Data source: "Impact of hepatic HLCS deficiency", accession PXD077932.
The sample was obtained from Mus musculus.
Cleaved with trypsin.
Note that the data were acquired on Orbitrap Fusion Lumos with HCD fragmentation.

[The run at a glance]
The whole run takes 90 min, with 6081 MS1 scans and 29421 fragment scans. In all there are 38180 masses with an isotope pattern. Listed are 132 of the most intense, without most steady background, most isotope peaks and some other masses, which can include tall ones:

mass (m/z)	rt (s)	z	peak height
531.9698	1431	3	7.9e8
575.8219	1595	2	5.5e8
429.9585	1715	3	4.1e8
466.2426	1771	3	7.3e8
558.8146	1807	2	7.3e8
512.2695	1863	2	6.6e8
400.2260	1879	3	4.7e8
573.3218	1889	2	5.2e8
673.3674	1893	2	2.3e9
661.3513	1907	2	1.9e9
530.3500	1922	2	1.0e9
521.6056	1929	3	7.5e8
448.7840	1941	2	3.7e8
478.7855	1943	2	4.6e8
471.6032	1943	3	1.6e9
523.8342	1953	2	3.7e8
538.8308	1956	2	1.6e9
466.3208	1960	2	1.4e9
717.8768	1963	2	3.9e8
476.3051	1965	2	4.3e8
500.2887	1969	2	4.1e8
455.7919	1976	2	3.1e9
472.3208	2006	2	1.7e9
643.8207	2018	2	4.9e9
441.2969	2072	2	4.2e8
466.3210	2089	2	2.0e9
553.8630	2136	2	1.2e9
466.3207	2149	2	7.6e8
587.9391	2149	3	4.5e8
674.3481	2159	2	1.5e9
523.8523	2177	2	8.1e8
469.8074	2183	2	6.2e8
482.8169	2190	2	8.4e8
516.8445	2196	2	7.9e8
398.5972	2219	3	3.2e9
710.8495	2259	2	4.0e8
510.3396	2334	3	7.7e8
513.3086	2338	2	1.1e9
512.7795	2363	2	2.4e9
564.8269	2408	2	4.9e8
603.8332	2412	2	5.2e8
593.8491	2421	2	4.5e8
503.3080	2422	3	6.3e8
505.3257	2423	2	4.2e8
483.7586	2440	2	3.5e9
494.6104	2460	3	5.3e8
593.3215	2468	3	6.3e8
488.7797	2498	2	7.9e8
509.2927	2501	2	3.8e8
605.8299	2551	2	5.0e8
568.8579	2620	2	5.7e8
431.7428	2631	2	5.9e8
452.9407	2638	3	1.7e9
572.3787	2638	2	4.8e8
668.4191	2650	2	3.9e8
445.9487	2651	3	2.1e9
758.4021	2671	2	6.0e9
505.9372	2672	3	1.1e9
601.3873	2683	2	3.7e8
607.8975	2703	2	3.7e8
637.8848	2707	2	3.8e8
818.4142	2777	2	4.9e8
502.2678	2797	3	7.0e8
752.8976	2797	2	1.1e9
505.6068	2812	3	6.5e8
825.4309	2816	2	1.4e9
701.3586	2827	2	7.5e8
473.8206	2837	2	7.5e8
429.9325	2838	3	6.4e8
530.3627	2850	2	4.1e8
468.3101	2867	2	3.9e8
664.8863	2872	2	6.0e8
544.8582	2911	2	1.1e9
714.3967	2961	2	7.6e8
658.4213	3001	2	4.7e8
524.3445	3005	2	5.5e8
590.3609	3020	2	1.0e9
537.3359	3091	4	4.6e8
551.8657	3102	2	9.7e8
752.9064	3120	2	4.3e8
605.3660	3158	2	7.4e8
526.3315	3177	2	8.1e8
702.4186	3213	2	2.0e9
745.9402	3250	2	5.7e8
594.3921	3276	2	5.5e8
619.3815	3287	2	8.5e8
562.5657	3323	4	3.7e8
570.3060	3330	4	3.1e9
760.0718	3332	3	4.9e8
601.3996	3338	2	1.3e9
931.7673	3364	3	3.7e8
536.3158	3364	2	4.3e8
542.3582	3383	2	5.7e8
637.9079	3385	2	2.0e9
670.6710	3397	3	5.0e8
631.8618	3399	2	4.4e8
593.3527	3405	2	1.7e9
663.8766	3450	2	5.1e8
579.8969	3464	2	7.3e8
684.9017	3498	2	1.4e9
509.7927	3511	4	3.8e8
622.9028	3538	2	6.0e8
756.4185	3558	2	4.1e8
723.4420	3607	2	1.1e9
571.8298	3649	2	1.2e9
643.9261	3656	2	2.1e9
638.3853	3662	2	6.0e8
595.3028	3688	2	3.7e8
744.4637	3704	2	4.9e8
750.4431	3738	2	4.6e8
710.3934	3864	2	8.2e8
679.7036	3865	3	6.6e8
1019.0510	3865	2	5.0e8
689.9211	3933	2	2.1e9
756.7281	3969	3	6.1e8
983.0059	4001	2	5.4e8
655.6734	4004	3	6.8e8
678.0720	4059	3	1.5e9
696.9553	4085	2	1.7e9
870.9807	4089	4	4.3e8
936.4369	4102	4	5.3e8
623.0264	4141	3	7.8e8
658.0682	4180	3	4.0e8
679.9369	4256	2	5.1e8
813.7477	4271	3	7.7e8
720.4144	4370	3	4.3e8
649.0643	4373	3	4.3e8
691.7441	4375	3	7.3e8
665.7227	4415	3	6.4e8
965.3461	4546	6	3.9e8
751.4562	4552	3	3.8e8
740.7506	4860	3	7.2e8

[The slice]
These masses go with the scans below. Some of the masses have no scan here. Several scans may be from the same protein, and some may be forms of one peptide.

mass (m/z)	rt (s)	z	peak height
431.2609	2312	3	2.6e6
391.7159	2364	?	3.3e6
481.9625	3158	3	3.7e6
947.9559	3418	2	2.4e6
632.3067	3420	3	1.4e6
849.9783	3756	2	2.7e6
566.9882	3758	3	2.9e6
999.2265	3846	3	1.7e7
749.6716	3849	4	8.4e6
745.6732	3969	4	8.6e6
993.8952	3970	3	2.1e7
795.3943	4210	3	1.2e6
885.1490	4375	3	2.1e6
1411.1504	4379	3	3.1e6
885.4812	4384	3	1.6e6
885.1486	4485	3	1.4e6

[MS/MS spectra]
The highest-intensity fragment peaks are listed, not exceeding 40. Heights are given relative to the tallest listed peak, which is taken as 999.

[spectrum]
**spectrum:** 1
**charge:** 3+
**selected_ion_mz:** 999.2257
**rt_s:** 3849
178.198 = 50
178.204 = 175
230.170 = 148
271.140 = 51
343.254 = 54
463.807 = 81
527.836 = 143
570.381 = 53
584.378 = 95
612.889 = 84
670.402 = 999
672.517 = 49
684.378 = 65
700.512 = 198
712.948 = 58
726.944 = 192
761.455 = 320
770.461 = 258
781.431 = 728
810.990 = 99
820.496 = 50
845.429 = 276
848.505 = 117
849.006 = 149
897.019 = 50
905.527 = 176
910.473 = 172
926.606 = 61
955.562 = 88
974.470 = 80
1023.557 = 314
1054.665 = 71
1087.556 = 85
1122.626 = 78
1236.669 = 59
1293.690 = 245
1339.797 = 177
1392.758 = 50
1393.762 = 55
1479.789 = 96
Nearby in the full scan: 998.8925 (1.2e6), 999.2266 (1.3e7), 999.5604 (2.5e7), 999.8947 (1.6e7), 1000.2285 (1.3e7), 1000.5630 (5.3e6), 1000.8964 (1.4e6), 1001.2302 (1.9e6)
Proposed peptide: [TMT6plex]-LK[TMT6plex]PEQLGDISVGNVLEPGAGAVM[Oxidation]AR (confidence 0.99)
Source protein: 3-ketoacyl-CoA thiolase A, peroxisomal (Acaa1a, Q921H8)
Fragment matches:
y9 845.43
y10 974.47
y11 1087.56
b1 343.25
b2 700.51
b4 926.61
b4++ 463.81
b5 1054.67
b5++ 527.84
b6++ 584.38
b7++ 612.89
b8 1339.80
b8++ 670.40
b9++ 726.94
b10++ 770.46
b12++ 848.51
b13++ 905.53
y8-CH4SO 684.38
y9-CH4SO 781.43
y10-CH4SO 910.47
y11-CH4SO 1023.56
y12-CH4SO 1122.63
y13-CH4SO 1236.67
y14-CH4SO 1293.69
y15-CH4SO 1392.76
y16-CH4SO 1479.79
b10-H2O++ 761.46
b11-H2O++ 810.99
b13-NH3++ 897.02
a2 672.52
int. VGN 271.14
whole tag 230.17
b12++ iso1 849.01
y15-CH4SO iso1 1393.76

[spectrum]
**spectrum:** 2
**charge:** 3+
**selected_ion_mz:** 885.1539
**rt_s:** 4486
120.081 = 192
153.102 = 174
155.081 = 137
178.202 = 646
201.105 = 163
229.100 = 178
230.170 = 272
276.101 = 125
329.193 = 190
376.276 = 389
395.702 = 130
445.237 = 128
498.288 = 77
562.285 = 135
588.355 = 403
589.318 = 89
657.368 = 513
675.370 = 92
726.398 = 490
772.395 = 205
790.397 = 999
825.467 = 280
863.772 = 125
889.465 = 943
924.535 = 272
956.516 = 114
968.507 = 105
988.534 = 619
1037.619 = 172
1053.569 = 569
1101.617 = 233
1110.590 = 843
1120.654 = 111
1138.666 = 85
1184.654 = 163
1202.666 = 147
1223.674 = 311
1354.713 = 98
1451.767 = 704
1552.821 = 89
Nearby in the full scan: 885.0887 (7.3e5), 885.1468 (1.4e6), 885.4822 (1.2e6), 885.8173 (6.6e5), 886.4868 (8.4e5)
Proposed peptide: [TMT6plex]-AM[Oxidation]NLDVVLTPMLGPALDLNTPGR (confidence 0.90)
Source protein: Fatty-acid amide hydrolase 1 (Faah, O08914)
Fragment matches:
y3 329.19
y6 657.37
y7 772.40
y9 956.52
y10 1053.57
y11 1110.59
y12 1223.67
y13 1354.71
y14 1451.77
y15 1552.82
b3 562.29
b4 675.37
b5 790.40
b6 889.47
b7 988.53
b8 1101.62
b9 1202.67
b3-CH4SO 498.29
b5-CH4SO 726.40
b6-CH4SO 825.47
b7-CH4SO 924.54
b8-CH4SO 1037.62
b9-CH4SO 1138.67
b9-H2O 1184.65
int. GP 155.08
int. PM-CO 201.11
int. PM 229.10
whole tag 230.17

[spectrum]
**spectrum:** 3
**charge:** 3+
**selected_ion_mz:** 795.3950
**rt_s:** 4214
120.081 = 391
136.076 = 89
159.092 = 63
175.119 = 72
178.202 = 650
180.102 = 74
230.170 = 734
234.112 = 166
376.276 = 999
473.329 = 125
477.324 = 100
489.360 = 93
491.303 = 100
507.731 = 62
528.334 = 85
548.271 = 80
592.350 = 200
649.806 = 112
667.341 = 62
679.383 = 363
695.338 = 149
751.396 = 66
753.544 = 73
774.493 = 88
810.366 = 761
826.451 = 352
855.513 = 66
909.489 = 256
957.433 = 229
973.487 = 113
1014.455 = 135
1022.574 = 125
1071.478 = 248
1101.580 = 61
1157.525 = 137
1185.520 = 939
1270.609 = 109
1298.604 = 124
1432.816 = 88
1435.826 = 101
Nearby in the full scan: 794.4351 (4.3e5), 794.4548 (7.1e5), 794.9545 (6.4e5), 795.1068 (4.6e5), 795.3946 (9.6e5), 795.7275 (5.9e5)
Proposed peptide: [TMT6plex]-TC[Carbamidomethyl]GFDFGGNIIM[Oxidation]FSTDK[TMT6plex] (confidence 0.99)
Source protein: Eukaryotic translation initiation factor 3 subunit I (Eif3i, Q9QZD9)
Fragment matches:
y1 376.28
y2 491.30
y3 592.35
y4 679.38
y5 826.45
y6 973.49
b3 548.27
b4 695.34
b5 810.37
b6 957.43
b7 1014.46
b8 1071.48
b9 1185.52
b10 1298.60
y6-CH4SO 909.49
y7-CH4SO 1022.57
a4 667.34
a9 1157.53
a10 1270.61
imm(F) 120.08
whole tag 230.17

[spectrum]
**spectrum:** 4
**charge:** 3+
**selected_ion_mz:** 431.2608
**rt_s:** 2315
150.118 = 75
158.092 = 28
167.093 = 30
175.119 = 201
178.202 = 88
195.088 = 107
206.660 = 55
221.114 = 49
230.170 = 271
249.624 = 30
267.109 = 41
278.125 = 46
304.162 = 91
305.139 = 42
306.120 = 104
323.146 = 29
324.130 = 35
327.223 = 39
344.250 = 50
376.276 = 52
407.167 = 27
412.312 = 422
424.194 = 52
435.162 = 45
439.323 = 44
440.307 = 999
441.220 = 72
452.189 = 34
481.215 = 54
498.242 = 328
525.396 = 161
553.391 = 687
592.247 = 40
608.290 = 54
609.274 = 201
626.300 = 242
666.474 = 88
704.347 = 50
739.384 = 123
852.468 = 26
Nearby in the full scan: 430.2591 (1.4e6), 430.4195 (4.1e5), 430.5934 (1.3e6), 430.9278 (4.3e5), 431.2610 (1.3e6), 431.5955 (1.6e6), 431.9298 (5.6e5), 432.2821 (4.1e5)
Proposed peptide: [TMT6plex]-PILLQGHER (confidence 0.99)
Source protein: Eukaryotic translation initiation factor 3 subunit I (Eif3i, Q9QZD9)
Fragment matches:
y1 175.12
y2 304.16
y3 441.22
y3++ 221.11
y4 498.24
y4++ 249.62
y5 626.30
y6 739.38
y7 852.47
b1 327.22
b2 440.31
b3 553.39
b4 666.47
y1-NH3 158.09
y3-NH3 424.19
y4-NH3 481.22
y5-H2O 608.29
y5-NH3 609.27
y5-NH3++ 305.14
a2 412.31
a3 525.40
int. GH-CO 167.09
int. GH 195.09
int. HE 267.11
int. GHE-H2O 306.12
int. QGH 323.15
int. GHE 324.13
int. QGHE 452.19
whole tag 230.17

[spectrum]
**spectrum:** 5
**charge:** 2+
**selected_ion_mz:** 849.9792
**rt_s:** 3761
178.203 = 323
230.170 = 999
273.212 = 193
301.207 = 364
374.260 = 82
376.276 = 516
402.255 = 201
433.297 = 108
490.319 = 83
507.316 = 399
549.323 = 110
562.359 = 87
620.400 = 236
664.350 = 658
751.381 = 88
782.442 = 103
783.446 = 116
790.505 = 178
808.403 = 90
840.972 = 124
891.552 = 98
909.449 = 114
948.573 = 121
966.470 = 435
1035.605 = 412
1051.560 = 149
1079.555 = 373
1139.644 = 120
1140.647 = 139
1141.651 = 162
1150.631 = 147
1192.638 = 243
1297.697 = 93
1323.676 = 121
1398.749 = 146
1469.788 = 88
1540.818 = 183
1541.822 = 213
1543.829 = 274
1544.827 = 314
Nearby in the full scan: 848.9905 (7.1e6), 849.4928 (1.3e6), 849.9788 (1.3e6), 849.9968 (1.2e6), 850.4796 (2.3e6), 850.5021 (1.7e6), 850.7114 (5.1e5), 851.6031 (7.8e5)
Proposed peptide: [TMT6plex]-ATFDSGTGLLMK[TMT6plex] (confidence 0.99)
Source protein: Lysosomal alpha-mannosidase (Man2b1, O09159)
Fragment matches:
y1 376.28
y2 507.32
y3 620.40
y5 790.51
y6 891.55
y7 948.57
y8 1035.61
y9 1150.63
y10 1297.70
y11 1398.75
b1 301.21
b2 402.26
b3 549.32
b4 664.35
b5 751.38
b6 808.40
b7 909.45
b8 966.47
b9 1079.56
b10 1192.64
b11 1323.68
a1 273.21
a2 374.26
a9 1051.56
precursor-H2O++ 840.97
whole tag 230.17

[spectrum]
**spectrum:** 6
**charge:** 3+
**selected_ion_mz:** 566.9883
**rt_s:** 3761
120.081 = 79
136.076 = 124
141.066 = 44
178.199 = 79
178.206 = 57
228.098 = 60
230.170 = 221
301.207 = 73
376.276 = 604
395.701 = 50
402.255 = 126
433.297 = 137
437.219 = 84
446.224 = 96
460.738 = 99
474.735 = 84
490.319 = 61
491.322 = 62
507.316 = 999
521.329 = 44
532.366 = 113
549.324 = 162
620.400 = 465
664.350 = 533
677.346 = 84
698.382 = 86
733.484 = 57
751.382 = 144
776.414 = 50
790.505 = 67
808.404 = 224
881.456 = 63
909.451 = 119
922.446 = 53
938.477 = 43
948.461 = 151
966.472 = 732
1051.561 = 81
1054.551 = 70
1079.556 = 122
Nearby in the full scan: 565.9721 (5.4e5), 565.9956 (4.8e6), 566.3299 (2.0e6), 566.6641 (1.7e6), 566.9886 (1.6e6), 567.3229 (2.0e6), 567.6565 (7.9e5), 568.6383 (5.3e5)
The same neutral mass as scan 5, at another charge and at about the same time. Shared peaks include scan 5's b6, b7, b8, b9, y1, y2, y3 and y5.
Proposed peptide: [TMT6plex]-ATFDSGTGLLMK[TMT6plex] (confidence 0.99)
Source protein: Lysosomal alpha-mannosidase (Man2b1, O09159)
Fragment matches:
y1 376.28
y2 507.32
y3 620.40
y4 733.48
y5 790.51
b1 301.21
b2 402.26
b3 549.32
b4 664.35
b5 751.38
b6 808.40
b7 909.45
b8 966.47
b9 1079.56
b8-H2O 948.46
a3 521.33
a7 881.46
a8 938.48
a9 1051.56
imm(F) 120.08
whole tag 230.17

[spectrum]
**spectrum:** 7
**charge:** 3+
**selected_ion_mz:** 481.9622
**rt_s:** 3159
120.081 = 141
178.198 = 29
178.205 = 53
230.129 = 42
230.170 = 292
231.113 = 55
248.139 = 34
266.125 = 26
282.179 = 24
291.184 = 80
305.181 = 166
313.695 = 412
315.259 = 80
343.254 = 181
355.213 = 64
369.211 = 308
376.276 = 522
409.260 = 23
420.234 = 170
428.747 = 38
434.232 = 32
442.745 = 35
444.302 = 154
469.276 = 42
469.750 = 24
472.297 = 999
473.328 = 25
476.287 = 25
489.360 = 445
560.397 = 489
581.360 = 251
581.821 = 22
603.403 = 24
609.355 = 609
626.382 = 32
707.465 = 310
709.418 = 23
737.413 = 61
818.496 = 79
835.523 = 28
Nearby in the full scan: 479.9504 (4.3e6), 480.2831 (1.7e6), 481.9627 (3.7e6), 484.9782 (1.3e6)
Proposed peptide: [TMT6plex]-LEHQFALK[TMT6plex] (confidence 0.99)
Source protein: Lysosomal alpha-mannosidase (Man2b1, O09159)
Fragment matches:
y1 376.28
y2 489.36
y3 560.40
y4 707.47
y5 835.52
b1 343.25
b2 472.30
b3 609.36
b3++ 305.18
b4 737.41
b4++ 369.21
b5++ 442.75
y5-NH3 818.50
b5-NH3++ 434.23
b6-NH3++ 469.75
a1 315.26
a2 444.30
a3 581.36
a4 709.42
precursor-NH3+++ 476.29
int. HQ 266.13
imm(F) 120.08
whole tag 230.17

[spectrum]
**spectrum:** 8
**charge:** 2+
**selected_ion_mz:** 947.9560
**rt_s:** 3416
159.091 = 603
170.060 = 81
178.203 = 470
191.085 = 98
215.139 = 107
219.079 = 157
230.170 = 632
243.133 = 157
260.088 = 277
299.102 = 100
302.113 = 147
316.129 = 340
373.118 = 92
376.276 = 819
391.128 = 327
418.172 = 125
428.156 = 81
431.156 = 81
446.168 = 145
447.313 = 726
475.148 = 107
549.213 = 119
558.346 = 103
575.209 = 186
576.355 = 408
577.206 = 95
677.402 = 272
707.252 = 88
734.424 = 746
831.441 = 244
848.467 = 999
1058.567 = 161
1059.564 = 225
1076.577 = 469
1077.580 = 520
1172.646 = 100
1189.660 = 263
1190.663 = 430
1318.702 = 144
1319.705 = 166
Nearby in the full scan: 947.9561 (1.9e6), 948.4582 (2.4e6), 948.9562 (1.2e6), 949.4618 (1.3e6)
Proposed peptide: MSGDWELEVNGTEAK[TMT6plex] (confidence 0.99)
Source protein: Complement component 1 Q subcomponent-binding protein, mitochondrial (C1qbp, O35658)
Fragment matches:
y1 376.28
y2 447.31
y3 576.36
y4 677.40
y5 734.42
y6 848.47
y8 1076.58
y9 1189.66
y10 1318.70
b2 219.08
b4 391.13
b5 577.21
y3-H2O 558.35
y6-NH3 831.44
y8-H2O 1058.57
b4-H2O 373.12
a2 191.09
a5 549.21
int. EL-CO 215.14
int. EL 243.13
int. SGD 260.09
int. DW 302.11
int. WE 316.13
int. DWE 431.16
int. SGDW 446.17
imm(W) 159.09
whole tag 230.17
y8 iso1 1077.58
y10 iso1 1319.71

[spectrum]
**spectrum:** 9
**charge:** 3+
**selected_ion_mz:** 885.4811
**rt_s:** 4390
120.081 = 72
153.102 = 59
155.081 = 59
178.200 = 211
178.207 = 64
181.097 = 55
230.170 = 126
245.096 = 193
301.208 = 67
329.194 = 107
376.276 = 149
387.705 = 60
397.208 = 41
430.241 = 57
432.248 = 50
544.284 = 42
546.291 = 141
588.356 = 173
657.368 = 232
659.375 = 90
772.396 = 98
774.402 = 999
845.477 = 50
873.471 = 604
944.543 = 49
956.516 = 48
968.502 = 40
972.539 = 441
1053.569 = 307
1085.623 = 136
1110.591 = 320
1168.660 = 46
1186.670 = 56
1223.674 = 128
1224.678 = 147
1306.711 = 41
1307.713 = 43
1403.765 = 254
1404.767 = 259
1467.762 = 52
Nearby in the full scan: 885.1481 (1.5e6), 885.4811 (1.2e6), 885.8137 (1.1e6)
Proposed peptide: [TMT6plex]-AMNLDVVLTPM[Oxidation]LGPALDLNTPGR with an M+1 precursor (confidence 0.95)
Source protein: Fatty-acid amide hydrolase 1 (Faah, O08914)
Fragment matches:
y3 329.19
y4 430.24
y5 544.28
y6 657.37
y7 772.40
y9 956.52
y10 1053.57
y11 1110.59
y12 1223.67
y14 1467.76
b1 301.21
b2 432.25
b3 546.29
b4 659.38
b5 774.40
b6 873.47
b7 972.54
b8 1085.62
b9 1186.67
y13-CH4SO 1306.71
y14-CH4SO 1403.77
b9-H2O 1168.66
a6 845.48
a7 944.54
int. GP 155.08
int. PM[Oxidation] 245.10
int. PALD 397.21
whole tag 230.17
y12 iso1 1224.68
y13-CH4SO iso1 1307.71
y14-CH4SO iso1 1404.77

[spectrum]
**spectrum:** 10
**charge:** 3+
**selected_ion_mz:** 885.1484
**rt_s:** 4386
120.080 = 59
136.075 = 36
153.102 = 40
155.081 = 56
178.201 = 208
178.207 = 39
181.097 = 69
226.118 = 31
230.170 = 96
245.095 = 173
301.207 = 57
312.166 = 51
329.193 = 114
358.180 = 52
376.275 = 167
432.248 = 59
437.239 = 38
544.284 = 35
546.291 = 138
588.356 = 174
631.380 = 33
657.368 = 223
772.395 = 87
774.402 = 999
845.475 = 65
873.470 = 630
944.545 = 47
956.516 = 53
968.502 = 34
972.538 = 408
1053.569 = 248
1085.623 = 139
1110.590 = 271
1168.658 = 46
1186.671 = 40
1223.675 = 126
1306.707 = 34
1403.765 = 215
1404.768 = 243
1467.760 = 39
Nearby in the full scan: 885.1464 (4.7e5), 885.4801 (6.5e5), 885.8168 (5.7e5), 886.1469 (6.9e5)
Same precursor as scan 2, but 2 min earlier. A modification may sit on another residue here, which would move the fragments between the two sites. Recurring here: scan 2's y3, y6, y7, y9, y10, y11 and y12.
Proposed peptide: [TMT6plex]-AMNLDVVLTPM[Oxidation]LGPALDLNTPGR (confidence 0.99)
Source protein: Fatty-acid amide hydrolase 1 (Faah, O08914)
Fragment matches:
y3 329.19
y5 544.28
y6 657.37
y7 772.40
y9 956.52
y10 1053.57
y11 1110.59
y12 1223.68
y14 1467.76
b1 301.21
b2 432.25
b3 546.29
b5 774.40
b6 873.47
b7 972.54
b8 1085.62
b9 1186.67
y3-NH3 312.17
y13-CH4SO 1306.71
y14-CH4SO 1403.77
b9-H2O 1168.66
a6 845.48
a7 944.55
int. GP 155.08
int. GPA 226.12
int. PM[Oxidation] 245.10
int. PM[Oxidation]L 358.18
whole tag 230.17
y14-CH4SO iso1 1404.77

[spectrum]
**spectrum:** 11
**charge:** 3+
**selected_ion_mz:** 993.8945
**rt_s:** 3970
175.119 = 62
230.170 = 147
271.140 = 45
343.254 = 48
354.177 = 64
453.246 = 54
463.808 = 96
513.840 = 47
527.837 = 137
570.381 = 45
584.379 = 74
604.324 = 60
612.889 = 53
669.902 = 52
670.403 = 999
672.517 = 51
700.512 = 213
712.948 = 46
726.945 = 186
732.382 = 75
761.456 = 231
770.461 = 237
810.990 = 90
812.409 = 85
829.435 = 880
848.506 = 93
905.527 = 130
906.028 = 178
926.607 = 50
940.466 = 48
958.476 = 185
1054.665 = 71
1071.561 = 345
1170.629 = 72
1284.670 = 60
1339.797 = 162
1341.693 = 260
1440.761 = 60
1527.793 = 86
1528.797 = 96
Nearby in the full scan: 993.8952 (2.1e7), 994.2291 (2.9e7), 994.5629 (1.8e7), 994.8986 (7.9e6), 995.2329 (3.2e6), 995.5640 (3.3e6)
Relative to scan 1, this peptide measures about 15.99 Da lighter. Recurring here: scan 1's b6++, b7++, b8, b8++, b9++, b10++, b12++ and b13++. Shifted by that mass: that scan's y9 to 829.44, y10 to 958.48, y11 to 1071.56.
Proposed peptide: [TMT6plex]-LK[TMT6plex]PEQLGDISVGNVLEPGAGAVMAR (confidence 0.99)
Source protein: 3-ketoacyl-CoA thiolase A, peroxisomal (Acaa1a, Q921H8)
Fragment matches:
y1 175.12
y6 604.32
y8 732.38
y9 829.44
y10 958.48
y11 1071.56
y12 1170.63
y13 1284.67
y14 1341.69
y15 1440.76
y16 1527.79
b1 343.25
b2 700.51
b4 926.61
b4++ 463.81
b5 1054.67
b5++ 527.84
b6++ 584.38
b7++ 612.89
b8 1339.80
b8++ 670.40
b9++ 726.95
b10++ 770.46
b12++ 848.51
b13++ 905.53
y9-NH3 812.41
y10-H2O 940.47
b10-H2O++ 761.46
b11-H2O++ 810.99
a2 672.52
int. VGN 271.14
int. PGAGA 354.18
int. PGAGAV 453.25
whole tag 230.17
b13++ iso1 906.03
y16 iso1 1528.80

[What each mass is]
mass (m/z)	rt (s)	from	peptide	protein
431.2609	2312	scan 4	[TMT6plex]-PILLQGHER	Eif3i
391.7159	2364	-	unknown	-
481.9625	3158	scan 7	[TMT6plex]-LEHQFALK[TMT6plex]	Man2b1
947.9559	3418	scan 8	MSGDWELEVNGTEAK[TMT6plex]	C1qbp
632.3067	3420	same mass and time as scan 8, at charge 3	MSGDWELEVNGTEAK[TMT6plex]	C1qbp
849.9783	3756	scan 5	[TMT6plex]-ATFDSGTGLLMK[TMT6plex]	Man2b1
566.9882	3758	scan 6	[TMT6plex]-ATFDSGTGLLMK[TMT6plex]	Man2b1
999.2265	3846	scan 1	[TMT6plex]-LK[TMT6plex]PEQLGDISVGNVLEPGAGAVM[Oxidation]AR	Acaa1a
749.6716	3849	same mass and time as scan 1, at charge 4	[TMT6plex]-LK[TMT6plex]PEQLGDISVGNVLEPGAGAVM[Oxidation]AR	Acaa1a
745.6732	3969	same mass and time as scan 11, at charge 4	[TMT6plex]-LK[TMT6plex]PEQLGDISVGNVLEPGAGAVMAR	Acaa1a
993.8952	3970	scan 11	[TMT6plex]-LK[TMT6plex]PEQLGDISVGNVLEPGAGAVMAR	Acaa1a
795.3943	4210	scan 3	[TMT6plex]-TC[Carbamidomethyl]GFDFGGNIIM[Oxidation]FSTDK[TMT6plex]	Eif3i
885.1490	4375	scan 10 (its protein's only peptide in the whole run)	[TMT6plex]-AMNLDVVLTPM[Oxidation]LGPALDLNTPGR	Faah (rests on one peptide)
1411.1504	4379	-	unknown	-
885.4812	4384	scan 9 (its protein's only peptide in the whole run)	[TMT6plex]-AMNLDVVLTPM[Oxidation]LGPALDLNTPGR with an M+1 precursor	Faah (rests on one peptide)
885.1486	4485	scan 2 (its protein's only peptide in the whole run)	[TMT6plex]-AM[Oxidation]NLDVVLTPMLGPALDLNTPGR	Faah (rests on one peptide)

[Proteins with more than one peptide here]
- Scans 3 and 4: 2 peptides of Eukaryotic translation initiation factor 3 subunit I (Eif3i, Q9QZD9). These scans cover residues 3-11 and 98-114 of its 325 residues.
- Scans 5, 6 and 7: 2 peptides of Lysosomal alpha-mannosidase (Man2b1, O09159). These scans cover residues 615-626 and 918-925 of its 1013 residues.